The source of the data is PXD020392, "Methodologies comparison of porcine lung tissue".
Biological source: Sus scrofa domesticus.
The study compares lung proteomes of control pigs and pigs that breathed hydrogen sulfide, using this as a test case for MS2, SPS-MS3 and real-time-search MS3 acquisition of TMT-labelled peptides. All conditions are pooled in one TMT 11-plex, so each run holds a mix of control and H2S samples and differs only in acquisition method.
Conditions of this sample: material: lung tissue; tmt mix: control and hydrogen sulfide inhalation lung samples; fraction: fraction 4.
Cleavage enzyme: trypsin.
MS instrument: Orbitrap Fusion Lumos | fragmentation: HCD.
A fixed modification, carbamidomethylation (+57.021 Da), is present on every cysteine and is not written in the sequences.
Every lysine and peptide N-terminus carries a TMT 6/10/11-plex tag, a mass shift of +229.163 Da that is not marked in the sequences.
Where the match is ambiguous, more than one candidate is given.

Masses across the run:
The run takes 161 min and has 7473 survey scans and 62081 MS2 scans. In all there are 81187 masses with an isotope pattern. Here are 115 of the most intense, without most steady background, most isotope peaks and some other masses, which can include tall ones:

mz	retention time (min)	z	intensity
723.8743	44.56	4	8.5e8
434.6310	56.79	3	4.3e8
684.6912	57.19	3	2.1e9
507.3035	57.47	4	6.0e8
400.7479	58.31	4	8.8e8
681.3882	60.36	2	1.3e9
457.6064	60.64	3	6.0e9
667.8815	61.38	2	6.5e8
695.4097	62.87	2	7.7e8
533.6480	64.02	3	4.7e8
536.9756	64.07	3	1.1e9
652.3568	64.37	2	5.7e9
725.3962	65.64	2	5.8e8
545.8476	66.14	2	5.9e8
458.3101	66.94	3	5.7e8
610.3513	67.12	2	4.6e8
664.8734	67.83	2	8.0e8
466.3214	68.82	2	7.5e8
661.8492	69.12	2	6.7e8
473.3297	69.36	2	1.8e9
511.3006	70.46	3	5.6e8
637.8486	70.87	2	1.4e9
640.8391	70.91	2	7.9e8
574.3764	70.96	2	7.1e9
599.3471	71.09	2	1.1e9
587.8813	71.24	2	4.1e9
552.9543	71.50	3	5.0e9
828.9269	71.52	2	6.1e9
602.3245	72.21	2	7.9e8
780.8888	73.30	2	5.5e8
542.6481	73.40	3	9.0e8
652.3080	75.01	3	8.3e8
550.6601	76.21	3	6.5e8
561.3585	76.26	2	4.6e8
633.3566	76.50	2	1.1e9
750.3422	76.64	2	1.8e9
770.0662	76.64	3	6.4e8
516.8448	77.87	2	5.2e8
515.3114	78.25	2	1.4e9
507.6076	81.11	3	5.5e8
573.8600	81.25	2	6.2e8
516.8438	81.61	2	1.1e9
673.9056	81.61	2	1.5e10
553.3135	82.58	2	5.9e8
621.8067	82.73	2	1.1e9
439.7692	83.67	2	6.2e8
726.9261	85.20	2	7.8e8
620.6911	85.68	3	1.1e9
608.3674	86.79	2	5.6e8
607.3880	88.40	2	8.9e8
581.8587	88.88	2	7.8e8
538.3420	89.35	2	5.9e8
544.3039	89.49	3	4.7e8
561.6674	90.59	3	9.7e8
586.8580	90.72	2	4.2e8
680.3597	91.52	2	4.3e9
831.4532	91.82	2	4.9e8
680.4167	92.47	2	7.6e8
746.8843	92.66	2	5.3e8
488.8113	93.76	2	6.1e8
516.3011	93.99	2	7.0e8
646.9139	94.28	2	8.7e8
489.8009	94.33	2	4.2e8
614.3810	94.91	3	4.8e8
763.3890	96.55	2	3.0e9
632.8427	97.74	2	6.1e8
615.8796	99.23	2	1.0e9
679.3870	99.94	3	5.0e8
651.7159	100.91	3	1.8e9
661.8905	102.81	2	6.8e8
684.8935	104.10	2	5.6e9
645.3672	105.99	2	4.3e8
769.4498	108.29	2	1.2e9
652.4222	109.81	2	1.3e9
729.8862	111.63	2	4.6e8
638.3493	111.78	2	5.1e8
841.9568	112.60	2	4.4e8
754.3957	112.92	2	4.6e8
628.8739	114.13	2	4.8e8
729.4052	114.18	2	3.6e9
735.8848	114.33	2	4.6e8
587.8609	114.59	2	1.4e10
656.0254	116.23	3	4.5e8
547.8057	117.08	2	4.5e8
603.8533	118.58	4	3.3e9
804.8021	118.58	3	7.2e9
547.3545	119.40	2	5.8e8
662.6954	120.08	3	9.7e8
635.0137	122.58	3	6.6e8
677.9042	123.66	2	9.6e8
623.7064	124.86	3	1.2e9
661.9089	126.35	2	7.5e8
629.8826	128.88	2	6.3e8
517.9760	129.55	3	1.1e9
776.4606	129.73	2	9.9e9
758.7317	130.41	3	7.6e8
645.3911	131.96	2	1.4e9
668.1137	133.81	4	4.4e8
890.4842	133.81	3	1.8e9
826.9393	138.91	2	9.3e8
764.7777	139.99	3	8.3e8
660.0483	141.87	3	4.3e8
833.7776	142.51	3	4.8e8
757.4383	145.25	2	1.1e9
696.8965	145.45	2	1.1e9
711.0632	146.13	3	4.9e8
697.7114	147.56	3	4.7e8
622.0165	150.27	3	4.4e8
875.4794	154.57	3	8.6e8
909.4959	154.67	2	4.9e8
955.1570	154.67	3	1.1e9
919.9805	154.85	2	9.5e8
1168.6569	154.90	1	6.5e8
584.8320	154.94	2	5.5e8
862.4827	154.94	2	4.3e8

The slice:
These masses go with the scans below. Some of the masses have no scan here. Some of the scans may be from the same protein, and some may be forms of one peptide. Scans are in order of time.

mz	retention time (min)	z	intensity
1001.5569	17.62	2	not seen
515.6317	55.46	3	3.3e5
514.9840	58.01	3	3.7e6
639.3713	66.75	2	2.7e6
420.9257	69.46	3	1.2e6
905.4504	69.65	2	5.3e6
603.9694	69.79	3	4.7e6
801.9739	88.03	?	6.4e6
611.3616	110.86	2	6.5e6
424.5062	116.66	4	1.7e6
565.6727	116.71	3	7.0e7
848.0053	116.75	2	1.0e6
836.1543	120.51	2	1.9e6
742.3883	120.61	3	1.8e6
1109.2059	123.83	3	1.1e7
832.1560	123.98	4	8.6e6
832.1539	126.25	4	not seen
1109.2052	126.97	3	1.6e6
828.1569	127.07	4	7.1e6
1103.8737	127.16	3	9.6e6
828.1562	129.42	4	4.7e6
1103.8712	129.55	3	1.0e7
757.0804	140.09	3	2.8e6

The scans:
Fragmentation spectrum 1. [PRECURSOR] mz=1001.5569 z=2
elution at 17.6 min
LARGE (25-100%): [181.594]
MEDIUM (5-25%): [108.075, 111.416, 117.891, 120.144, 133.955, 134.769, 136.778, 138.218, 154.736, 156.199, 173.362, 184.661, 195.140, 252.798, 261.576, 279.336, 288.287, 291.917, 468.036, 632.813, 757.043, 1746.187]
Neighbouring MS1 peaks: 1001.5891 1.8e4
Peptide: not identified

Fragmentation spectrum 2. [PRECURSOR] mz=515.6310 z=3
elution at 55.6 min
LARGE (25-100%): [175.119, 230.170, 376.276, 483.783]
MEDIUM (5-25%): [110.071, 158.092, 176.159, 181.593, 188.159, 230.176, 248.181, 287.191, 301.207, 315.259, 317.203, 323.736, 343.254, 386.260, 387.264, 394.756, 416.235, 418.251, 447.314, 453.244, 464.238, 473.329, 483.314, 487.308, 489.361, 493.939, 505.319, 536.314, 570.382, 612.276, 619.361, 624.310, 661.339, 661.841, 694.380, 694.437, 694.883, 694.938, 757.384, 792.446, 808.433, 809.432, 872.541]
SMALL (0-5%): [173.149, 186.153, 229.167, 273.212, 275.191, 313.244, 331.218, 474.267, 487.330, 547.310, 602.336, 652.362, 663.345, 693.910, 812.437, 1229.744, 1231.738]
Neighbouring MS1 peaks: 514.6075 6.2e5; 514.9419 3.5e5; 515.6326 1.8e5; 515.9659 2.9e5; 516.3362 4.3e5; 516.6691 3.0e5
Peptide: SKNPGEALDR (90%)
Protein: Phosphatidylinositol 4,5-bisphosphate 3-kinase catalytic subunit delta isoform (PIK3CD, A0A8D1VNF0)
Assigned peaks:
y1-NH3: 158.092
y1: 175.119
cleaved tag: 230.170
b1: 317.203
b3(2+): 394.756
y4: 474.267
b6(2+): 536.314
y7: 757.384

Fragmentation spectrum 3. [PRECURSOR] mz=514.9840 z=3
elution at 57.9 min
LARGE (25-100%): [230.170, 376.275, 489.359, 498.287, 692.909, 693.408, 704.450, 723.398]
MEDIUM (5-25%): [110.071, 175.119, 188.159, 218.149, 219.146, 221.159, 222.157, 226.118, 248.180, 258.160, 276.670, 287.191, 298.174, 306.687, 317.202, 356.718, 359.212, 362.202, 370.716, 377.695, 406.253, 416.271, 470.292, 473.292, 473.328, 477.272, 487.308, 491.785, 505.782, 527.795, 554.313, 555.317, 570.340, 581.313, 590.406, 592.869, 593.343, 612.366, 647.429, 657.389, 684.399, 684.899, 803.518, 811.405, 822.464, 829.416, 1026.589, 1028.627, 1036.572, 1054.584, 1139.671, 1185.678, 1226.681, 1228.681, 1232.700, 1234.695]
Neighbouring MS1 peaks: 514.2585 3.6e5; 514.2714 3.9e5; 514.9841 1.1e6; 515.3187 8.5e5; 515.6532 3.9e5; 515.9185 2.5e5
Peptide: ERPQVGGTIK (99%)
Protein: Cytochrome b-245 light chain (CYBA, P52650)
Assigned peaks:
int. PQ: 226.118
cleaved tag: 230.170
b2(2+): 258.160
y3-NH3(2+): 287.191
b3-NH3(2+): 298.174
b3(2+): 306.687
b1: 359.212
b4-NH3(2+): 362.202
b4(2+): 370.716
y1: 376.275
b7(2+): 477.272
y2: 489.359
b2-NH3: 498.287
b8(2+): 527.795
y3: 590.406
y9(2+): 592.869
b3: 612.366
y4: 647.429
y5: 704.450
b4-NH3: 723.398
y6: 803.518
b5-NH3: 822.464
a8: 1026.589
y8: 1028.627
b8-H2O: 1036.572
b8: 1054.584

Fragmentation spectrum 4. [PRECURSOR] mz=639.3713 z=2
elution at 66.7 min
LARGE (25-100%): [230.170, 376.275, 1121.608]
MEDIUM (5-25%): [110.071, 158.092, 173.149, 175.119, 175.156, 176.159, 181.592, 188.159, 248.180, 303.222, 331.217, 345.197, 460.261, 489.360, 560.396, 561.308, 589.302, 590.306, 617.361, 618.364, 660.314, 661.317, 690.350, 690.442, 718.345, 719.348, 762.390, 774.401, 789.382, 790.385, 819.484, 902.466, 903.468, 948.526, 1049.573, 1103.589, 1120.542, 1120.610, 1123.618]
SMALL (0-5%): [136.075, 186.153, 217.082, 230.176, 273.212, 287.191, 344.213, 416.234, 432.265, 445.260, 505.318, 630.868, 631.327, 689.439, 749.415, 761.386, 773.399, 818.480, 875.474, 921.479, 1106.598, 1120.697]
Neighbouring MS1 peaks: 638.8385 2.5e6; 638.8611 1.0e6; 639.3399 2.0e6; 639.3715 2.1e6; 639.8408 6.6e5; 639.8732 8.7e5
Peptide: TEEEALK (60%); or TEEEAIK (35%)
Leucine and isoleucine cannot be told apart here.
Protein: Phosphatidylinositol 4,5-bisphosphate 3-kinase catalytic subunit delta isoform (PIK3CD, A0A8D1VNF0)
Assigned peaks (first sequence):
cleaved tag: 230.170
a1: 303.222
b1: 331.217
y1: 376.275
a2: 432.265
b2: 460.261
y2: 489.360
y3: 560.396
a3: 561.308
b3: 589.302
y4: 689.439
a4: 690.350
b4: 718.345
a5: 761.386
b5: 789.382
y5: 818.480
b6: 902.466

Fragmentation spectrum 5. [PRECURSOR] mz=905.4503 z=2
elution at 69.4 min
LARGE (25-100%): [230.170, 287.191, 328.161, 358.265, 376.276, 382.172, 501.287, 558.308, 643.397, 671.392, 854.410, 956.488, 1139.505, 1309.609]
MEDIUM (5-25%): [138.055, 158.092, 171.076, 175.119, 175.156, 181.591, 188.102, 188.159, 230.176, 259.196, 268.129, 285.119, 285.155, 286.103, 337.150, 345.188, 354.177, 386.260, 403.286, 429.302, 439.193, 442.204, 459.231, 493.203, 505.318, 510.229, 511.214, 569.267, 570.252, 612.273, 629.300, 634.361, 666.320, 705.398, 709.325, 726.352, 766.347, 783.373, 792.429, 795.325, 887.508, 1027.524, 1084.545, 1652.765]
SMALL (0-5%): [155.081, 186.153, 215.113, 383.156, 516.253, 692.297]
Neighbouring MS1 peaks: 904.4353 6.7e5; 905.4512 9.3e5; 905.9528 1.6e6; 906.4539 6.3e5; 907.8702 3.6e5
Peptide: GVDGLP[+15.9949]GDAGPP[+15.9949]GNP[+15.9949]GR (70%); or other (30%)
Protein: Collagen alpha-1(IV) chain isoform 1 preproprotein (A0A480S5B8), if the peptide is right
Assigned peaks:
int. GP: 155.081
y1-NH3: 158.092
int. P[+15.9949]G: 171.076
y1: 175.119
y2-NH3: 215.113
cleaved tag: 230.170
a1: 259.196
int. GPP[+15.9949]: 268.129
int. P[+15.9949]GN: 285.119
int. P[+15.9949]GD: 286.103
b1: 287.191
y3-NH3: 328.161
y3: 345.188
a2: 358.265
int. PP[+15.9949]GN: 382.172
b2: 386.260
y4-NH3: 442.204
y4: 459.231
b3: 501.287
int. P[+15.9949]GDAGP: 511.214
y5: 516.253
b4: 558.308
y12(2+): 570.252
y6-NH3: 612.273
y6: 629.300
a5: 643.397
b5: 671.392
y7-NH3: 709.325
y7: 726.352
y8-NH3: 766.347
y8: 783.373
y9: 854.410
b8: 956.488
b9: 1027.524
b10: 1084.545
y12: 1139.505
y14: 1309.609

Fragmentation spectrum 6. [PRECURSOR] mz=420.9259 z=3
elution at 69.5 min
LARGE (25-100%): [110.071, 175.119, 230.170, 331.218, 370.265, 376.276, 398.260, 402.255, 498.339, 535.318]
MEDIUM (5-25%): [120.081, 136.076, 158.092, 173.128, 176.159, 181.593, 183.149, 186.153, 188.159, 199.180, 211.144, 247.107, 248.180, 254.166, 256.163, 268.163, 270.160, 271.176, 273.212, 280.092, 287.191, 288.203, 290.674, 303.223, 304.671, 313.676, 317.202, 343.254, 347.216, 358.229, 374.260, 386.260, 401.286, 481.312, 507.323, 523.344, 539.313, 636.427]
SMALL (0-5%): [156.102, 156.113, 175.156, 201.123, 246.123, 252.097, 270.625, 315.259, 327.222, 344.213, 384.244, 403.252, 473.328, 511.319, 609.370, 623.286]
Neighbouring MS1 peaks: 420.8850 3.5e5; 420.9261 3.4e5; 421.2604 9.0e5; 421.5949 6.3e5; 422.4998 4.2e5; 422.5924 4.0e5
Peptide: PAHVEPLLR (99%)
Protein: Nicotinate phosphoribosyltransferase (NAPRT, A0A8D1GQD1)
Assigned peaks:
immonium H: 110.071
y1-NH3: 158.092
y1: 175.119
int. PL-CO: 183.149
int. PL: 211.144
cleaved tag: 230.170
b3(2+): 268.163
y2-NH3: 271.176
y2: 288.203
b1: 327.222
a2: 370.265
b2: 398.260
y3: 401.286
y4-NH3: 481.312
y4: 498.339
a3: 507.323
b3: 535.318
y5-H2O: 609.370

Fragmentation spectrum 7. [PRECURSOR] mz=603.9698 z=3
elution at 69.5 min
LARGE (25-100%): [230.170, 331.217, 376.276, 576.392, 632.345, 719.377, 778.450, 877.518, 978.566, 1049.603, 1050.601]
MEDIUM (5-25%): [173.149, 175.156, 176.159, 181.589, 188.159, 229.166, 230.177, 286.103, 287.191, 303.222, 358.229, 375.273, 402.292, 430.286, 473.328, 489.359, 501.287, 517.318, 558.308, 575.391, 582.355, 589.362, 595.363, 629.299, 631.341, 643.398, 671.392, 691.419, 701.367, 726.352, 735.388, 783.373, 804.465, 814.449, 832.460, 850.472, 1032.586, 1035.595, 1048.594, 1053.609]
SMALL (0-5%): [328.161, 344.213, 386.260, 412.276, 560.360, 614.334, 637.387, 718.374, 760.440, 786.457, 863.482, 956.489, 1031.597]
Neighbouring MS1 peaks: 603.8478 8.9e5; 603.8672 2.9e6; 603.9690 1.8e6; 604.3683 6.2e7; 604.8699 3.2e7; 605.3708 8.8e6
Peptide: GVDGLP[+15.9949]GDAGPP[+15.9949]GNP[+15.9949]GR (40%); or other (60%)
Protein: Collagen alpha-1(IV) chain isoform 1 preproprotein (A0A480S5B8), if the peptide is right
Assigned peaks:
cleaved tag: 230.170
b1: 287.191
y3-NH3: 328.161
b2: 386.260
b3: 501.287
b4: 558.308
y6: 629.299
a5: 643.398
b5: 671.392
y7: 726.352
y8: 783.373
b8: 956.489

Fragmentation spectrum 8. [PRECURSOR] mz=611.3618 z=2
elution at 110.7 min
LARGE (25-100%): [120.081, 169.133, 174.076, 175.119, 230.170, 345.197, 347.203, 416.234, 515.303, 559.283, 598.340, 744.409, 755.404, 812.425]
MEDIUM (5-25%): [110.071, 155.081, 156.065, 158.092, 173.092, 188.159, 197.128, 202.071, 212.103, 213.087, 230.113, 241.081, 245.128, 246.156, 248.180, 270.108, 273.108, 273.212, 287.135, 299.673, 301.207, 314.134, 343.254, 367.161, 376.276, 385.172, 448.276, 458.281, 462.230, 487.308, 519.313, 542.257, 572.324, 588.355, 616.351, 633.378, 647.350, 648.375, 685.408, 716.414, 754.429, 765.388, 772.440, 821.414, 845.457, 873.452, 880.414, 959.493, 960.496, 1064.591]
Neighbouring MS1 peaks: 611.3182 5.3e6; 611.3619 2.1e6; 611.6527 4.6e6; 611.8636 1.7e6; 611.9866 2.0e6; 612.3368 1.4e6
Peptide: not identified
A peptide near this m/z would explain some peaks: LDGGLSFER [z=2] - y1 175.119, b2 458.281, b3 515.303, b4 572.324, b5 685.408, y7 765.388, b6 772.440, y8 880.414

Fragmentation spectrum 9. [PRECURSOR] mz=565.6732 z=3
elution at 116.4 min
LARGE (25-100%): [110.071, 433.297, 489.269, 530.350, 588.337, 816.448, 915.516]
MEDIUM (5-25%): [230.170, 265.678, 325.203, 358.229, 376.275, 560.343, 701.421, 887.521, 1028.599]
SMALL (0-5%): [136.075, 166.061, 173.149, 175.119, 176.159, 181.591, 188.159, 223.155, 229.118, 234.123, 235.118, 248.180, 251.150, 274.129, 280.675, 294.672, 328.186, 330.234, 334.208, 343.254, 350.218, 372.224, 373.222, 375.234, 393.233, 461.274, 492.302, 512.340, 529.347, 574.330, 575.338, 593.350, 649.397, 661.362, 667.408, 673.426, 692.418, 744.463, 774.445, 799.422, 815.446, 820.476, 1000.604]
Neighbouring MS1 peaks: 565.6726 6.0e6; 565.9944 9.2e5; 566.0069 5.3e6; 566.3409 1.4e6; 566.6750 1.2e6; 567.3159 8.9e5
Peptide: QMVIDVLHPGK (99%)
Protein: 40S ribosomal protein S24 (A0A8D1JI61)
Assigned peaks:
immonium H: 110.071
int. LH-CO: 223.155
int. ID: 229.118
cleaved tag: 230.170
int. HP: 235.118
int. LH: 251.150
y3(2+): 265.678
int. VID: 328.186
a1: 330.234
y4(2+): 334.208
int. VLH: 350.218
b1: 358.229
y1: 376.275
y2: 433.297
a2: 461.274
b2: 489.269
y3-H2O: 512.340
y3: 530.350
a3: 560.343
b8-H2O(2+): 574.330
b3: 588.337
y4-H2O: 649.397
y4: 667.408
a4: 673.426
b4: 701.421
b5-NH3: 799.422
b5: 816.448
a6: 887.521
b6: 915.516
a7: 1000.604
b7: 1028.599

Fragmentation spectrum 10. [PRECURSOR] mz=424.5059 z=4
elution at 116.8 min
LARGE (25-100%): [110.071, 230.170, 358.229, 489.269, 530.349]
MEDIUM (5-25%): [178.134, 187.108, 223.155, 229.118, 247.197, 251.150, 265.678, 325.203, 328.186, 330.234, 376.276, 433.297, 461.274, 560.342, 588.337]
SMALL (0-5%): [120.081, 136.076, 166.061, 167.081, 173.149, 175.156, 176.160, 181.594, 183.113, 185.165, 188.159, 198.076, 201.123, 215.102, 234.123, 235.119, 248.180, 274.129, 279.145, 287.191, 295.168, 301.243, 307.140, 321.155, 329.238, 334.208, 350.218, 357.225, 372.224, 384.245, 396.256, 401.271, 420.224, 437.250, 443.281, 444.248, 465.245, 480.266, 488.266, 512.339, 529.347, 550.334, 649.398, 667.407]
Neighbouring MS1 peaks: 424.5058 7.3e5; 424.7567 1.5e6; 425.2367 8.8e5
Same neutral mass as scan 9, in a different charge state and at about the same time. The peaks in common include scan 9's b2, b3, y1, y2, y3, y3(2+), y4 and y4(2+).
Peptide: QMVIDVLHPGK (99%)
Protein: 40S ribosomal protein S24 (A0A8D1JI61)
Assigned peaks:
immonium H: 110.071
int. DV-CO: 187.108
int. ID-CO: 201.123
int. DV: 215.102
int. LH-CO: 223.155
int. ID: 229.118
cleaved tag: 230.170
int. HP: 235.119
int. LH: 251.150
y3(2+): 265.678
int. VID: 328.186
a1: 330.234
y4(2+): 334.208
int. VLH: 350.218
b1: 358.229
y1: 376.276
y2: 433.297
a2: 461.274
int. DVLH: 465.245
b2: 489.269
y3-H2O: 512.339
y3: 530.349
a3: 560.342
b3: 588.337
y4-H2O: 649.398
y4: 667.407

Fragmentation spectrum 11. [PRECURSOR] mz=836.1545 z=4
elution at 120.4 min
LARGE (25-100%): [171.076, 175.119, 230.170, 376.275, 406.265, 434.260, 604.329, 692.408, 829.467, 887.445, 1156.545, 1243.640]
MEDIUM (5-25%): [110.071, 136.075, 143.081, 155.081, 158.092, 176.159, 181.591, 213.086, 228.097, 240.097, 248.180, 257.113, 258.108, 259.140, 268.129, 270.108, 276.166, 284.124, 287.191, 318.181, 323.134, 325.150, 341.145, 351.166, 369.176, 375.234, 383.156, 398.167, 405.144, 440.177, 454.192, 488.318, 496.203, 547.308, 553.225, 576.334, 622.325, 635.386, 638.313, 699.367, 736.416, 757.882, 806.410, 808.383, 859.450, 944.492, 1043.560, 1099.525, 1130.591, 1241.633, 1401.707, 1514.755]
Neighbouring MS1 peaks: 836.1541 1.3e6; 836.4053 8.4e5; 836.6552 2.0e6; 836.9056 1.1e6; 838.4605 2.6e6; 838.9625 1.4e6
Peptide: GFP[+15.9949]GP[+15.9949]P[+15.9949]GPDGLP[+15.9949]GSM[+15.9949]GPP[+15.9949]GTP[+15.9949]SVDHGFLVTR (70%); or other (30%)
Protein: Collagen alpha-1(IV) chain isoform 1 preproprotein (A0A480S5B8), if the peptide is right
Assigned peaks:
immonium H: 110.071
int. P[+15.9949]G-CO: 143.081
int. GP: 155.081
y1-NH3: 158.092
int. P[+15.9949]G: 171.076
y1: 175.119
int. PD: 213.086
cleaved tag: 230.170
int. P[+15.9949]GS-H2O: 240.097
int. P[+15.9949]GS: 258.108
y2-NH3: 259.140
int. P[+15.9949]GP: 268.129
int. GPD: 270.108
y2: 276.166
int. P[+15.9949]GP[+15.9949]: 284.124
b1: 287.191
int. GFL: 318.181
int. GPP[+15.9949]G: 325.150
int. GP[+15.9949]P[+15.9949]G: 341.145
int. PP[+15.9949]GT: 369.176
y3: 375.234
int. P[+15.9949]GPD: 383.156
int. P[+15.9949]GSM[+15.9949]: 405.144
a2: 406.265
b2: 434.260
int. P[+15.9949]GPDG: 440.177
int. P[+15.9949]GP[+15.9949]P[+15.9949]G: 454.192
y4: 488.318
int. P[+15.9949]P[+15.9949]GPD: 496.203
b3: 547.308
int. P[+15.9949]P[+15.9949]GPDG: 553.225
a4: 576.334
b4: 604.329
y11(2+): 622.325
y5: 635.386
y6: 692.408
b5-H2O: 699.367
y14(2+): 757.882
y15(2+): 806.410
y7: 829.467
a7: 859.450
b7: 887.445
y8: 944.492
y9: 1043.560
b9: 1099.525
y10: 1130.591
b10: 1156.545
y11: 1243.640
y13: 1401.707
y14: 1514.755

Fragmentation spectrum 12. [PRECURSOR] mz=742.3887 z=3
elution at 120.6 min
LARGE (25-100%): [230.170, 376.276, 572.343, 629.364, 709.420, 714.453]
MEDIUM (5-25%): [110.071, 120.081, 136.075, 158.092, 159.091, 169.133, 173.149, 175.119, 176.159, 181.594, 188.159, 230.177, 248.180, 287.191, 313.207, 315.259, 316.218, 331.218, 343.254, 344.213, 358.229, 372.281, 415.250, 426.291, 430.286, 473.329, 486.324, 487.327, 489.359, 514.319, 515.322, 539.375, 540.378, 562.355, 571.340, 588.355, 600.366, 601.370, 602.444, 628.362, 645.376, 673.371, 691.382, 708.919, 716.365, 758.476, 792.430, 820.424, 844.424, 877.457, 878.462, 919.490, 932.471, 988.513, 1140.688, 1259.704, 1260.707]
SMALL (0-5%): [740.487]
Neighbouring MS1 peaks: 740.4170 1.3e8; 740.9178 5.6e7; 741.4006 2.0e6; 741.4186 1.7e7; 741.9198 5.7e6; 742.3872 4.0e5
Peptide: TVSSSEVSVCSDPVWK (99%)
Protein: Phosphatidylinositol 4,5-bisphosphate 3-kinase catalytic subunit delta isoform (PIK3CD, A0A8D1VNF0)
Assigned peaks:
immonium W: 159.091
cleaved tag: 230.170
b1: 331.218
y1: 376.276
b2: 430.286
y2: 562.355
b5-H2O: 673.371
b5: 691.382
y4: 758.476
a6: 792.430
b6: 820.424
b7: 919.490
b8-H2O: 988.513

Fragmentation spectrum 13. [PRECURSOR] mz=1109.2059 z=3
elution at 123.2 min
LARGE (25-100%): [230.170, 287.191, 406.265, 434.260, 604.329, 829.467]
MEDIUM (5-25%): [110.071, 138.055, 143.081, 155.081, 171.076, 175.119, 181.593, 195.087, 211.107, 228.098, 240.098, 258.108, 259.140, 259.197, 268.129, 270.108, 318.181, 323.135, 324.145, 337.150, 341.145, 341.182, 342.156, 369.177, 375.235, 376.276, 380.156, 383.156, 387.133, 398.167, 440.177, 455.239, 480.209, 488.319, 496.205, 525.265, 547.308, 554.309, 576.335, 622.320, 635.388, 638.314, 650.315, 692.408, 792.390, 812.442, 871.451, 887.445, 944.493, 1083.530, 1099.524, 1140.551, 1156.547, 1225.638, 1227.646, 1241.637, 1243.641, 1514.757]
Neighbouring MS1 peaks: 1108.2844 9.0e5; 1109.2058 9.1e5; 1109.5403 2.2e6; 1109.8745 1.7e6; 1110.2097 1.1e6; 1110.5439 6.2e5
Peptide: GFP[+15.9949]GPP[+15.9949]GPDGLP[+15.9949]GSM[+15.9949]GPP[+15.9949]GTP[+15.9949]SVDHGFLVTR (40%); or GFP[+15.9949]GPP[+15.9949]GPDGLP[+15.9949]GSMGP[+15.9949]P[+15.9949]GTP[+15.9949]SVDHGFLVTR (10%); or GFP[+15.9949]GPP[+15.9949]GP[+15.9949]DGLP[+15.9949]GSMGPP[+15.9949]GTP[+15.9949]SVDHGFLVTR (10%); or other (40%)
Too few site-determining ions to place the modification firmly.
Protein: Collagen alpha-1(IV) chain isoform 1 preproprotein (A0A480S5B8), if the peptide is right
Assigned peaks (first sequence):
immonium H: 110.071
int. P[+15.9949]G-CO: 143.081
int. GP: 155.081
int. P[+15.9949]G: 171.076
y1: 175.119
int. HG: 195.087
int. PP[+15.9949]: 211.107
cleaved tag: 230.170
int. P[+15.9949]GS-H2O: 240.098
int. P[+15.9949]GS: 258.108
y2-NH3: 259.140
a1: 259.197
int. P[+15.9949]GP: 268.129
int. GPD: 270.108
b1: 287.191
int. GFL: 318.181
int. GLP[+15.9949]G: 341.182
int. HGF: 342.156
int. PP[+15.9949]GT: 369.177
y3: 375.235
int. P[+15.9949]GPD: 383.156
a2: 406.265
b2: 434.260
int. P[+15.9949]GPDG: 440.177
int. HGFL: 455.239
int. PP[+15.9949]GPD: 480.209
y4: 488.319
b3: 547.308
a4: 576.335
b4: 604.329
y11(2+): 622.320
y5: 635.388
y6: 692.408
y7-NH3: 812.442
y7: 829.467
b7: 871.451
y8: 944.493
b9: 1083.530
b10: 1140.551
y11-H2O: 1225.638
y11: 1243.641
y14: 1514.757

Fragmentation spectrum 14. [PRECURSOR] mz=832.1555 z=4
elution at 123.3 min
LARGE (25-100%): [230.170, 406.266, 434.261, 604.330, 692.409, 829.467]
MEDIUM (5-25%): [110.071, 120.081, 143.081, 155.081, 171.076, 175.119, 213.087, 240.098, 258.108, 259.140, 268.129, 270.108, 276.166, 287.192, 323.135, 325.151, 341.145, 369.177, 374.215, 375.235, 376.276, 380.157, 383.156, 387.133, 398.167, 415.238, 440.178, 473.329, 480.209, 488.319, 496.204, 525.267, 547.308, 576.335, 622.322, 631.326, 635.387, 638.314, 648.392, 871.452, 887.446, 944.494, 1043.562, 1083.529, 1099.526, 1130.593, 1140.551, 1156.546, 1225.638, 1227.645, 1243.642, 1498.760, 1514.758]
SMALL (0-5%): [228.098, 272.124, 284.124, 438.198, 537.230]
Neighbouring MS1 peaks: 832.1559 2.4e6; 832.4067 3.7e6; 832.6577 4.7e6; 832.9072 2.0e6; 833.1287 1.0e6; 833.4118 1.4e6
Peptide: GFP[+15.9949]GPP[+15.9949]GPDGLP[+15.9949]GSM[+15.9949]GPP[+15.9949]GTP[+15.9949]SVDHGFLVTR (35%); or GFP[+15.9949]GPP[+15.9949]GP[+15.9949]DGLP[+15.9949]GSMGPP[+15.9949]GTP[+15.9949]SVDHGFLVTR (10%); or GFP[+15.9949]GPP[+15.9949]GPDGLP[+15.9949]GSMGP[+15.9949]P[+15.9949]GTP[+15.9949]SVDHGFLVTR (10%); or other (45%)
Too few site-determining ions to place the modification firmly.
Protein: Collagen alpha-1(IV) chain isoform 1 preproprotein (A0A480S5B8), if the peptide is right
Assigned peaks (first sequence):
immonium H: 110.071
immonium F: 120.081
int. P[+15.9949]G-CO: 143.081
int. GP: 155.081
int. P[+15.9949]G: 171.076
y1: 175.119
int. PD: 213.087
cleaved tag: 230.170
int. P[+15.9949]GS-H2O: 240.098
int. P[+15.9949]GS: 258.108
y2-NH3: 259.140
int. P[+15.9949]GP: 268.129
int. GPD: 270.108
int. P[+15.9949]GT: 272.124
y2: 276.166
b1: 287.192
int. GPP[+15.9949]G: 325.151
int. PP[+15.9949]GT: 369.177
y3: 375.235
int. P[+15.9949]GPD: 383.156
a2: 406.266
y7(2+): 415.238
b2: 434.261
int. P[+15.9949]GPP[+15.9949]G: 438.198
int. P[+15.9949]GPDG: 440.178
int. PP[+15.9949]GPD: 480.209
y4: 488.319
int. PP[+15.9949]GPDG: 537.230
b3: 547.308
a4: 576.335
b4: 604.330
y11(2+): 622.322
y5: 635.387
y6: 692.409
y7: 829.467
b7: 871.452
y8: 944.494
y9: 1043.562
b9: 1083.529
y10: 1130.593
b10: 1140.551
y11-H2O: 1225.638
y11: 1243.642
y14: 1514.758

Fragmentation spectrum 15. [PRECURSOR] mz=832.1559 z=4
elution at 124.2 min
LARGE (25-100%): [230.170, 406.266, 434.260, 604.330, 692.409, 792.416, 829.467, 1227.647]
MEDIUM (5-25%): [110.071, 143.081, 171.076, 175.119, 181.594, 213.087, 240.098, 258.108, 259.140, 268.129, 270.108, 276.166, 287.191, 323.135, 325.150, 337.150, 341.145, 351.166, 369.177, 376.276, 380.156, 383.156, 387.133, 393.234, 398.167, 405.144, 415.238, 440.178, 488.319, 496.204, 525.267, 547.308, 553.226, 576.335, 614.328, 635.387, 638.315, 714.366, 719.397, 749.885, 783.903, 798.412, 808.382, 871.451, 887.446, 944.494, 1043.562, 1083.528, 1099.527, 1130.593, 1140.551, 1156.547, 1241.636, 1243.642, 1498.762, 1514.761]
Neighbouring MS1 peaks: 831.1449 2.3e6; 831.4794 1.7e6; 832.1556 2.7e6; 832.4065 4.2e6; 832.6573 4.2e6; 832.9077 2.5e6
Peptide: GFP[+15.9949]GP[+15.9949]P[+15.9949]GPDGLP[+15.9949]GSM[+15.9949]GPP[+15.9949]GTPSVDHGFLVTR (50%); or GFP[+15.9949]GPP[+15.9949]GP[+15.9949]DGLP[+15.9949]GSM[+15.9949]GPP[+15.9949]GTPSVDHGFLVTR (20%); or other (30%)
Too few site-determining ions to place the modification firmly.
Protein: Collagen alpha-1(IV) chain isoform 1 preproprotein (A0A480S5B8), if the peptide is right
Assigned peaks (first sequence):
immonium H: 110.071
int. P[+15.9949]G-CO: 143.081
int. P[+15.9949]G: 171.076
y1: 175.119
int. PD: 213.087
cleaved tag: 230.170
int. P[+15.9949]GS-H2O: 240.098
int. P[+15.9949]GS: 258.108
y2-NH3: 259.140
int. P[+15.9949]GP: 268.129
int. GPD: 270.108
y2: 276.166
b1: 287.191
int. GPP[+15.9949]G: 325.150
int. GP[+15.9949]P[+15.9949]G: 341.145
int. PP[+15.9949]GT: 369.177
int. P[+15.9949]GPD: 383.156
int. P[+15.9949]GSM[+15.9949]: 405.144
a2: 406.266
y7(2+): 415.238
b2: 434.260
int. P[+15.9949]GPDG: 440.178
y4: 488.319
int. P[+15.9949]P[+15.9949]GPD: 496.204
b3: 547.308
int. P[+15.9949]P[+15.9949]GPDG: 553.226
a4: 576.335
b4: 604.330
y11(2+): 614.328
y5: 635.387
y6: 692.409
y14(2+): 749.885
y15(2+): 798.412
y7: 829.467
b7: 887.446
y8: 944.494
y9: 1043.562
b9: 1099.527
y10: 1130.593
b10: 1156.547
y11: 1227.647
y14: 1498.762

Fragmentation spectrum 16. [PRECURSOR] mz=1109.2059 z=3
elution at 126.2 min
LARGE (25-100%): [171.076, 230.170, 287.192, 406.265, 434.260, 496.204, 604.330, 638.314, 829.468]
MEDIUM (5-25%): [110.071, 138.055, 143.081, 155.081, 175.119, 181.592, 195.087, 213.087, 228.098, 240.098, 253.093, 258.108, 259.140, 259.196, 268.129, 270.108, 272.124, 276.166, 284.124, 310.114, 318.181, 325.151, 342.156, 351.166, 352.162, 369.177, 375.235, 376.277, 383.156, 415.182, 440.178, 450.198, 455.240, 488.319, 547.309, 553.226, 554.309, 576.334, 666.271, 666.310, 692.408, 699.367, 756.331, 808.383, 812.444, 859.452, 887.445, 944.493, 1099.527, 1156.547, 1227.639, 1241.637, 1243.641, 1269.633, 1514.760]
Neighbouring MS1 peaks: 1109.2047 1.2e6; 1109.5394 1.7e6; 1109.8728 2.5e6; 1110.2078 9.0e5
Peptide: GFP[+15.9949]GP[+15.9949]P[+15.9949]GPDGLP[+15.9949]GSMGPP[+15.9949]GTP[+15.9949]SVDHGFLVTR (55%); or GFP[+15.9949]GP[+15.9949]P[+15.9949]GPDGLPGSM[+15.9949]GPP[+15.9949]GTP[+15.9949]SVDHGFLVTR (10%); or other (35%)
Too few site-determining ions to place the modification firmly.
Protein: Collagen alpha-1(IV) chain isoform 1 preproprotein (A0A480S5B8), if the peptide is right
Assigned peaks (first sequence):
immonium H: 110.071
int. P[+15.9949]G-CO: 143.081
int. GP: 155.081
int. P[+15.9949]G: 171.076
y1: 175.119
int. HG: 195.087
int. PD: 213.087
cleaved tag: 230.170
int. P[+15.9949]GS-H2O: 240.098
int. DH: 253.093
int. P[+15.9949]GS: 258.108
y2-NH3: 259.140
a1: 259.196
int. P[+15.9949]GP: 268.129
int. GPD: 270.108
int. P[+15.9949]GT: 272.124
y2: 276.166
int. P[+15.9949]GP[+15.9949]: 284.124
b1: 287.192
int. DHG: 310.114
int. GFL: 318.181
int. GPP[+15.9949]G: 325.151
int. HGF: 342.156
int. VDH: 352.162
int. PP[+15.9949]GT: 369.177
y3: 375.235
int. P[+15.9949]GPD: 383.156
a2: 406.265
int. P[+15.9949]SVD: 415.182
b2: 434.260
int. P[+15.9949]GPDG: 440.178
int. HGFL: 455.240
y4: 488.319
int. P[+15.9949]P[+15.9949]GPD: 496.204
b3: 547.309
int. P[+15.9949]P[+15.9949]GPDG: 553.226
a4: 576.334
b4: 604.330
y6: 692.408
b5-H2O: 699.367
y7-NH3: 812.444
y7: 829.468
a7: 859.452
b7: 887.445
y8: 944.493
b9: 1099.527
b10: 1156.547
a11: 1241.637
y11: 1243.641
b11: 1269.633
y14: 1514.760

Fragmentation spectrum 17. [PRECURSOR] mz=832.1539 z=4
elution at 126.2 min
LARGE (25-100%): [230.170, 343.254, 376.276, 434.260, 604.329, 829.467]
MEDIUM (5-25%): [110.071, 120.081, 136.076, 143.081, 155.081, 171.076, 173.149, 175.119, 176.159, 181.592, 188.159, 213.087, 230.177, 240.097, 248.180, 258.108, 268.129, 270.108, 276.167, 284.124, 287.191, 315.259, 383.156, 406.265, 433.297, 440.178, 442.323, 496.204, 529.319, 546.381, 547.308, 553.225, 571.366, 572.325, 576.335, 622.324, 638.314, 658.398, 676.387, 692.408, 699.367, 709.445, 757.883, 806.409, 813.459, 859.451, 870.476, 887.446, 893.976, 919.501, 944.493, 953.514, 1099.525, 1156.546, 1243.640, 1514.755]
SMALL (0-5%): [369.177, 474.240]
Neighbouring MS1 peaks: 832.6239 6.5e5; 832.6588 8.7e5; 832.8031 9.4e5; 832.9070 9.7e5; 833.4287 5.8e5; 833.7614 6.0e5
Peptide: GFP[+15.9949]GP[+15.9949]P[+15.9949]GPDGLP[+15.9949]GSMGPP[+15.9949]GTP[+15.9949]SVDHGFLVTR (60%); or GFP[+15.9949]GP[+15.9949]P[+15.9949]GPDGLPGSM[+15.9949]GPP[+15.9949]GTP[+15.9949]SVDHGFLVTR (10%); or other (30%)
Too few site-determining ions to place the modification firmly.
Protein: Collagen alpha-1(IV) chain isoform 1 preproprotein (A0A480S5B8), if the peptide is right
Assigned peaks (first sequence):
immonium H: 110.071
immonium F: 120.081
int. P[+15.9949]G-CO: 143.081
int. GP: 155.081
int. P[+15.9949]G: 171.076
y1: 175.119
int. PD: 213.087
cleaved tag: 230.170
int. P[+15.9949]GS-H2O: 240.097
int. P[+15.9949]GS: 258.108
int. P[+15.9949]GP: 268.129
int. GPD: 270.108
y2: 276.167
int. P[+15.9949]GP[+15.9949]: 284.124
b1: 287.191
int. PP[+15.9949]GT: 369.177
int. P[+15.9949]GPD: 383.156
a2: 406.265
b2: 434.260
int. P[+15.9949]GPDG: 440.178
int. P[+15.9949]P[+15.9949]GPD: 496.204
b3: 547.308
int. P[+15.9949]P[+15.9949]GPDG: 553.225
a4: 576.335
b4: 604.329
y11(2+): 622.324
y6: 692.408
b5-H2O: 699.367
y14(2+): 757.883
y15(2+): 806.409
y7: 829.467
a7: 859.451
b7: 887.446
y8: 944.493
b9: 1099.525
b10: 1156.546
y11: 1243.640
y14: 1514.755

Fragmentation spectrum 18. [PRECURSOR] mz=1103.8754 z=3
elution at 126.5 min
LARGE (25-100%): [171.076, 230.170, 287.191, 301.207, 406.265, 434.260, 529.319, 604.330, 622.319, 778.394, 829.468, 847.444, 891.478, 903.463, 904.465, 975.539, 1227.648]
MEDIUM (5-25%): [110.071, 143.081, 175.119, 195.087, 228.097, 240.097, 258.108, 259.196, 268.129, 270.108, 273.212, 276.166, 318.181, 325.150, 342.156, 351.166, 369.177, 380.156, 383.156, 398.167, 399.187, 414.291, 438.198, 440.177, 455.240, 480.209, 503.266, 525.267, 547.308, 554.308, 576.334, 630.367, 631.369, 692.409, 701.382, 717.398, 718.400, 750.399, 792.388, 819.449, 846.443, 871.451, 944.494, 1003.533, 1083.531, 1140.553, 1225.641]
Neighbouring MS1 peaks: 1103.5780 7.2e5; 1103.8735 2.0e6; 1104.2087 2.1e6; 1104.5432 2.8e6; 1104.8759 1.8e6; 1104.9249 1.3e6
Peptide: GFP[+15.9949]GPP[+15.9949]GPDGLP[+15.9949]GSM[+15.9949]GPP[+15.9949]GTPSVDHGFLVTR (25%); or GFP[+15.9949]GPP[+15.9949]GPDGLP[+15.9949]GSMGP[+15.9949]P[+15.9949]GTPSVDHGFLVTR (5%); or other (70%)
Too few site-determining ions to place the modification firmly.
Protein: Collagen alpha-1(IV) chain isoform 1 preproprotein (A0A480S5B8), if the peptide is right
Assigned peaks (first sequence):
immonium H: 110.071
y1: 175.119
cleaved tag: 230.170
int. P[+15.9949]GS-H2O: 240.097
int. P[+15.9949]GS: 258.108
a1: 259.196
int. P[+15.9949]GP: 268.129
int. GPD: 270.108
y2: 276.166
b1: 287.191
int. GFL: 318.181
int. GPP[+15.9949]G: 325.150
int. HGF: 342.156
int. PP[+15.9949]GT: 369.177
int. P[+15.9949]GPD: 383.156
int. DGLP[+15.9949]: 399.187
a2: 406.265
b2: 434.260
int. P[+15.9949]GPP[+15.9949]G: 438.198
int. P[+15.9949]GPDG: 440.177
int. HGFL: 455.240
int. PP[+15.9949]GPD: 480.209
b3: 547.308
a4: 576.334
b4: 604.330
y6: 692.409
b5: 701.382
y7: 829.468
b7: 871.451
y8: 944.494
b9: 1083.531
b10: 1140.553
y11: 1227.648

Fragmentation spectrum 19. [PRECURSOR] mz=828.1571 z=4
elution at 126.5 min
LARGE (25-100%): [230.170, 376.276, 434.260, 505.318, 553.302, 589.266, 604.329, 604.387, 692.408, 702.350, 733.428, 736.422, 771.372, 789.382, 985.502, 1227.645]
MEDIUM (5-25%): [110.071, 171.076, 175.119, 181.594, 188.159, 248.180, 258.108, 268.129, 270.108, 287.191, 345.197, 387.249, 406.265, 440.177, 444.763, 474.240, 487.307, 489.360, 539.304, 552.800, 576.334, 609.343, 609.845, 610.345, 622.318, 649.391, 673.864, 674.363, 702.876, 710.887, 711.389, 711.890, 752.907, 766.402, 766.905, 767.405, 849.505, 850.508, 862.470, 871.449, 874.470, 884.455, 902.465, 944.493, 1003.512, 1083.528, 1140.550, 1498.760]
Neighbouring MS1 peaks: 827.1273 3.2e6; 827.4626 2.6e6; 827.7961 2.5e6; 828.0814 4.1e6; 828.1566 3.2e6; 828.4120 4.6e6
Peptide: GFP[+15.9949]GPP[+15.9949]GPDGLP[+15.9949]GSM[+15.9949]GPP[+15.9949]GTPSVDHGFLVTR (25%); or GFP[+15.9949]GPP[+15.9949]GPDGLP[+15.9949]GSMGP[+15.9949]P[+15.9949]GTPSVDHGFLVTR (10%); or other (65%)
Too few site-determining ions to place the modification firmly.
Protein: Collagen alpha-1(IV) chain isoform 1 preproprotein (A0A480S5B8), if the peptide is right
Assigned peaks (first sequence):
immonium H: 110.071
y1: 175.119
cleaved tag: 230.170
int. P[+15.9949]GS: 258.108
int. P[+15.9949]GP: 268.129
int. GPD: 270.108
b1: 287.191
a2: 406.265
b2: 434.260
int. P[+15.9949]GPDG: 440.177
a4: 576.334
b4: 604.329
y6: 692.408
b7: 871.449
y8: 944.493
b9: 1083.528
b10: 1140.550
y11: 1227.645
y14: 1498.760

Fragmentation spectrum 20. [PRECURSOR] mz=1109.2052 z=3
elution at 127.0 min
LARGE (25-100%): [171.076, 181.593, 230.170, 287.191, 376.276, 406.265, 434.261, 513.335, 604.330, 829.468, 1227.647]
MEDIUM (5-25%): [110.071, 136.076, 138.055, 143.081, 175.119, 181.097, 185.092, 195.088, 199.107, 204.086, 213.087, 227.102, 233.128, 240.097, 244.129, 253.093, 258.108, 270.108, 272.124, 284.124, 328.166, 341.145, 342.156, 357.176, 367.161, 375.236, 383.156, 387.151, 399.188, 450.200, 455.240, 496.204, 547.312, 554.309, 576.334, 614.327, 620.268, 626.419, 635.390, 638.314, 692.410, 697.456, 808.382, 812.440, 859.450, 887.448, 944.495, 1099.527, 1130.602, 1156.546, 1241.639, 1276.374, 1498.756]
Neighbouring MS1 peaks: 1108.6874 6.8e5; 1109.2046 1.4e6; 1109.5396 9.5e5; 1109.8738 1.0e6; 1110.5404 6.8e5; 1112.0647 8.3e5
Peptide: GFP[+15.9949]GP[+15.9949]P[+15.9949]GPDGLP[+15.9949]GSM[+15.9949]GPP[+15.9949]GTPSVDHGFLVTR (55%); or GFP[+15.9949]GP[+15.9949]P[+15.9949]GPDGLP[+15.9949]GSMGP[+15.9949]P[+15.9949]GTPSVDHGFLVTR (15%); or other (30%)
Too few site-determining ions to place the modification firmly.
Protein: Collagen alpha-1(IV) chain isoform 1 preproprotein (A0A480S5B8), if the peptide is right
Assigned peaks (first sequence):
immonium H: 110.071
int. P[+15.9949]G-CO: 143.081
int. P[+15.9949]G: 171.076
y1: 175.119
int. TP-H2O: 181.097
int. PS: 185.092
int. HG: 195.088
int. TP: 199.107
int. PD: 213.087
int. P[+15.9949]P[+15.9949]: 227.102
cleaved tag: 230.170
int. P[+15.9949]GS-H2O: 240.097
int. DH: 253.093
int. P[+15.9949]GS: 258.108
int. GPD: 270.108
int. P[+15.9949]GT: 272.124
int. P[+15.9949]GP[+15.9949]: 284.124
b1: 287.191
int. GP[+15.9949]P[+15.9949]G: 341.145
int. HGF: 342.156
y3: 375.236
int. P[+15.9949]GPD: 383.156
int. DGLP[+15.9949]: 399.188
a2: 406.265
b2: 434.261
int. HGFL: 455.240
int. P[+15.9949]P[+15.9949]GPD: 496.204
b3: 547.312
a4: 576.334
b4: 604.330
y11(2+): 614.327
y5: 635.390
y6: 692.410
y7-NH3: 812.440
y7: 829.468
a7: 859.450
b7: 887.448
y8: 944.495
b9: 1099.527
y10: 1130.602
b10: 1156.546
y11: 1227.647
y14: 1498.756

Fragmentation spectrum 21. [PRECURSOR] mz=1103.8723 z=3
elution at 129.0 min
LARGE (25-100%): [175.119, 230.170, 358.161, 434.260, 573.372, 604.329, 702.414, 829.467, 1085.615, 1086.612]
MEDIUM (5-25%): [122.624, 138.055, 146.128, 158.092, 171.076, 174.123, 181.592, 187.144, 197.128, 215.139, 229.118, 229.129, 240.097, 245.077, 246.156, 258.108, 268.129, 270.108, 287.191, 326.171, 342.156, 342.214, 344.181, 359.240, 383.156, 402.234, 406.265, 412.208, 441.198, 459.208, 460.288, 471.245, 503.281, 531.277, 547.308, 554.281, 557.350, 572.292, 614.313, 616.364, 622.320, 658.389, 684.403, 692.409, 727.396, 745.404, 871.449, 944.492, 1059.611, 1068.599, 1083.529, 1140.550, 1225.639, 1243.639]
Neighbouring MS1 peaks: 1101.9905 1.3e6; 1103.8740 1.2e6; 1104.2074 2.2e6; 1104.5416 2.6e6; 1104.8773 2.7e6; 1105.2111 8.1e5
Peptide: GFP[+15.9949]GPP[+15.9949]GPDGLP[+15.9949]GSMGPP[+15.9949]GTP[+15.9949]SVDHGFLVTR (25%); or GFP[+15.9949]GPP[+15.9949]GPDGLP[+15.9949]GSM[+15.9949]GPPGTP[+15.9949]SVDHGFLVTR (5%); or GFP[+15.9949]GPP[+15.9949]GPDGLPGSM[+15.9949]GPP[+15.9949]GTP[+15.9949]SVDHGFLVTR (5%); or other (65%)
Too few site-determining ions to place the modification firmly.
Protein: Collagen alpha-1(IV) chain isoform 1 preproprotein (A0A480S5B8), if the peptide is right
Assigned peaks (first sequence):
y1-NH3: 158.092
y1: 175.119
cleaved tag: 230.170
int. P[+15.9949]GS-H2O: 240.097
int. P[+15.9949]GS: 258.108
int. P[+15.9949]GP: 268.129
int. GPD: 270.108
b1: 287.191
int. HGF: 342.156
int. P[+15.9949]GPD: 383.156
a2: 406.265
b2: 434.260
b3: 547.308
b4: 604.329
y11(2+): 622.320
y6: 692.409
y7: 829.467
b7: 871.449
y8: 944.492
b9: 1083.529
b10: 1140.550
y11-H2O: 1225.639
y11: 1243.639

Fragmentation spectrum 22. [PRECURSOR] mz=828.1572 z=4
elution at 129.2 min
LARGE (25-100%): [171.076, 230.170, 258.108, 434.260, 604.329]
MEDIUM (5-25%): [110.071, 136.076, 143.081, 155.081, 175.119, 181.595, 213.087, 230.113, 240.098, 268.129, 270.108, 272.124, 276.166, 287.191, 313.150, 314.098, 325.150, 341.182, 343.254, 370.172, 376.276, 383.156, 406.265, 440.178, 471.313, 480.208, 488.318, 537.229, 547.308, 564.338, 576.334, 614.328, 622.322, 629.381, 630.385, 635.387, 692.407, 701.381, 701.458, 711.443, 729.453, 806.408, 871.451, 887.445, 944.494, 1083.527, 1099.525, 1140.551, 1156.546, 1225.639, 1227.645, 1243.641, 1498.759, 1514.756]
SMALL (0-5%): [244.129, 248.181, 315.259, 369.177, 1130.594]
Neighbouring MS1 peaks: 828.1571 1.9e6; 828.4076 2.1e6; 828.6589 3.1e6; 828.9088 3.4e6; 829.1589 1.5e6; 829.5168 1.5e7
Peptide: GFP[+15.9949]GPP[+15.9949]GPDGLP[+15.9949]GSMGPP[+15.9949]GTP[+15.9949]SVDHGFLVTR (50%); or GFP[+15.9949]GPP[+15.9949]GPDGLPGSM[+15.9949]GPP[+15.9949]GTP[+15.9949]SVDHGFLVTR (10%); or GFP[+15.9949]GPP[+15.9949]GPDGLP[+15.9949]GSM[+15.9949]GPP[+15.9949]GTPSVDHGFLVTR (5%); or other (35%)
Too few site-determining ions to place the modification firmly.
Protein: Collagen alpha-1(IV) chain isoform 1 preproprotein (A0A480S5B8), if the peptide is right
Assigned peaks (first sequence):
immonium H: 110.071
int. P[+15.9949]G-CO: 143.081
int. GP: 155.081
int. P[+15.9949]G: 171.076
y1: 175.119
int. PD: 213.087
cleaved tag: 230.170
int. P[+15.9949]GS-H2O: 240.098
int. P[+15.9949]GS: 258.108
int. P[+15.9949]GP: 268.129
int. GPD: 270.108
int. P[+15.9949]GT: 272.124
y2: 276.166
b1: 287.191
int. GPP[+15.9949]G: 325.150
int. GLP[+15.9949]G: 341.182
int. PP[+15.9949]GT: 369.177
int. P[+15.9949]GPD: 383.156
a2: 406.265
b2: 434.260
int. P[+15.9949]GPDG: 440.178
int. PP[+15.9949]GPD: 480.208
y4: 488.318
int. PP[+15.9949]GPDG: 537.229
b3: 547.308
a4: 576.334
b4: 604.329
y11(2+): 622.322
y5: 635.387
y6: 692.407
b5: 701.381
y15(2+): 806.408
b7: 871.451
y8: 944.494
b9: 1083.527
y10: 1130.594
b10: 1140.551
y11-H2O: 1225.639
y11: 1243.641
y14: 1514.756

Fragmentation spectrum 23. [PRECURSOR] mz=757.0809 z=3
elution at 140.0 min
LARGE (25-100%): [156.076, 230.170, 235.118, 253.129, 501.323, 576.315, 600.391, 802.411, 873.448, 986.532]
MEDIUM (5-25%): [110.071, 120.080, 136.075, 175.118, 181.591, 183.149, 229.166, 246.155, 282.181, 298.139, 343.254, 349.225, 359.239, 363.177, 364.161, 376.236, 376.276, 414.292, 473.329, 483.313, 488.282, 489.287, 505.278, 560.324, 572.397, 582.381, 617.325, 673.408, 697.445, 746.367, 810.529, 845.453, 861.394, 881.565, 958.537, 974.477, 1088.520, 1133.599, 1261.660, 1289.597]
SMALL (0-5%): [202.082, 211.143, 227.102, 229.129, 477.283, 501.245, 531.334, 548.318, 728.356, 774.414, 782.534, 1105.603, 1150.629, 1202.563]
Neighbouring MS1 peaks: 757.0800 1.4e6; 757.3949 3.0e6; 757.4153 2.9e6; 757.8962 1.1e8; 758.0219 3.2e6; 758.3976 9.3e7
Peptide: LASVPIAVSNNIDEEELAR (99%)
Protein: Nicotinate phosphoribosyltransferase (NAPRT, A0A8D1GQD1)
Assigned peaks:
y1: 175.118
y2-NH3: 229.129
cleaved tag: 230.170
y2: 246.155
int. PIA: 282.181
b1: 343.254
y3: 359.239
b2: 414.292
a3: 473.329
b3-H2O: 483.313
y4: 488.282
b3: 501.323
a4: 572.397
b4-H2O: 582.381
b4: 600.391
y5: 617.325
b5: 697.445
y6-H2O: 728.356
y6: 746.367
a6: 782.534
b6: 810.529
y7: 861.394
b7: 881.565
y8: 974.477
y9: 1088.520
y10: 1202.563
y11: 1289.597

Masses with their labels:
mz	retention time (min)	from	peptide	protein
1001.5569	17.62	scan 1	not assigned	-
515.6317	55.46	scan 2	SKNPGEALDR	PIK3CD
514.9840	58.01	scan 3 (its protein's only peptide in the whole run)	ERPQVGGTIK	CYBA (rests on one peptide)
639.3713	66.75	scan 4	TEEEALK (I or L uncertain)	PIK3CD
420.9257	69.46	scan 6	PAHVEPLLR	NAPRT
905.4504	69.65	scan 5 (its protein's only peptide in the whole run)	GVDGLP[+15.9949]GDAGPP[+15.9949]GNP[+15.9949]GR (uncertain)	Collagen alpha-1(IV) chain isoform 1 preproprotein (A0A480S5B8), if the peptide is right (rests on one peptide)
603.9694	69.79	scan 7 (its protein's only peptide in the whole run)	GVDGLP[+15.9949]GDAGPP[+15.9949]GNP[+15.9949]GR (only a guess)	Collagen alpha-1(IV) chain isoform 1 preproprotein (A0A480S5B8), if the peptide is right (rests on one peptide)
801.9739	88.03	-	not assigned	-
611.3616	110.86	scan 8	not assigned	-
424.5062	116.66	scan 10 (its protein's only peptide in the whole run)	QMVIDVLHPGK	40S ribosomal protein S24 (A0A8D1JI61) (rests on one peptide)
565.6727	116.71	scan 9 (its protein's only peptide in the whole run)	QMVIDVLHPGK	40S ribosomal protein S24 (A0A8D1JI61) (rests on one peptide)
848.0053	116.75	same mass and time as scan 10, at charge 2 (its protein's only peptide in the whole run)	QMVIDVLHPGK	40S ribosomal protein S24 (A0A8D1JI61) (rests on one peptide)
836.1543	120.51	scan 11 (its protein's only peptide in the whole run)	GFP[+15.9949]GP[+15.9949]P[+15.9949]GPDGLP[+15.9949]GSM[+15.9949]GPP[+15.9949]GTP[+15.9949]SVDHGFLVTR (uncertain)	Collagen alpha-1(IV) chain isoform 1 preproprotein (A0A480S5B8), if the peptide is right (rests on one peptide)
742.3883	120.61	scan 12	TVSSSEVSVCSDPVWK	PIK3CD
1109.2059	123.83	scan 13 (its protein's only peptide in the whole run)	GFP[+15.9949]GPP[+15.9949]GPDGLP[+15.9949]GSM[+15.9949]GPP[+15.9949]GTP[+15.9949]SVDHGFLVTR (only a guess)	Collagen alpha-1(IV) chain isoform 1 preproprotein (A0A480S5B8), if the peptide is right (rests on one peptide)
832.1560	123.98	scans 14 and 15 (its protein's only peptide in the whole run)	GFP[+15.9949]GP[+15.9949]P[+15.9949]GPDGLP[+15.9949]GSM[+15.9949]GPP[+15.9949]GTPSVDHGFLVTR (uncertain)	Collagen alpha-1(IV) chain isoform 1 preproprotein (A0A480S5B8), if the peptide is right (rests on one peptide)
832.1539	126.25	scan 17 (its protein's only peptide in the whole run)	GFP[+15.9949]GP[+15.9949]P[+15.9949]GPDGLP[+15.9949]GSMGPP[+15.9949]GTP[+15.9949]SVDHGFLVTR (uncertain)	Collagen alpha-1(IV) chain isoform 1 preproprotein (A0A480S5B8), if the peptide is right (rests on one peptide)
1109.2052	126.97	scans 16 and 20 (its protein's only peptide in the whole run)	GFP[+15.9949]GP[+15.9949]P[+15.9949]GPDGLP[+15.9949]GSM[+15.9949]GPP[+15.9949]GTPSVDHGFLVTR (uncertain)	Collagen alpha-1(IV) chain isoform 1 preproprotein (A0A480S5B8), if the peptide is right (rests on one peptide)
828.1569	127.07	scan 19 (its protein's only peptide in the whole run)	GFP[+15.9949]GPP[+15.9949]GPDGLP[+15.9949]GSM[+15.9949]GPP[+15.9949]GTPSVDHGFLVTR (only a guess)	Collagen alpha-1(IV) chain isoform 1 preproprotein (A0A480S5B8), if the peptide is right (rests on one peptide)
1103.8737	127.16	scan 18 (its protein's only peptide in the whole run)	GFP[+15.9949]GPP[+15.9949]GPDGLP[+15.9949]GSM[+15.9949]GPP[+15.9949]GTPSVDHGFLVTR (only a guess)	Collagen alpha-1(IV) chain isoform 1 preproprotein (A0A480S5B8), if the peptide is right (rests on one peptide)
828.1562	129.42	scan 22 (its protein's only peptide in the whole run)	GFP[+15.9949]GPP[+15.9949]GPDGLP[+15.9949]GSMGPP[+15.9949]GTP[+15.9949]SVDHGFLVTR (uncertain)	Collagen alpha-1(IV) chain isoform 1 preproprotein (A0A480S5B8), if the peptide is right (rests on one peptide)
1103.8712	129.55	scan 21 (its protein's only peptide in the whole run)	GFP[+15.9949]GPP[+15.9949]GPDGLP[+15.9949]GSMGPP[+15.9949]GTP[+15.9949]SVDHGFLVTR (only a guess)	Collagen alpha-1(IV) chain isoform 1 preproprotein (A0A480S5B8), if the peptide is right (rests on one peptide)
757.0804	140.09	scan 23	LASVPIAVSNNIDEEELAR	NAPRT

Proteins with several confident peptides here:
- Scans 2, 4 and 12: 3 peptides of Phosphatidylinositol 4,5-bisphosphate 3-kinase catalytic subunit delta isoform (PIK3CD, A0A8D1VNF0). These scans cover residues 514-529, 1018-1027 and 1164-1170 of its 1201 residues.
- Scans 6 and 23: 2 peptides of Nicotinate phosphoribosyltransferase (NAPRT, A0A8D1GQD1). These scans cover residues 550-568 and 670-678 of its 741 residues.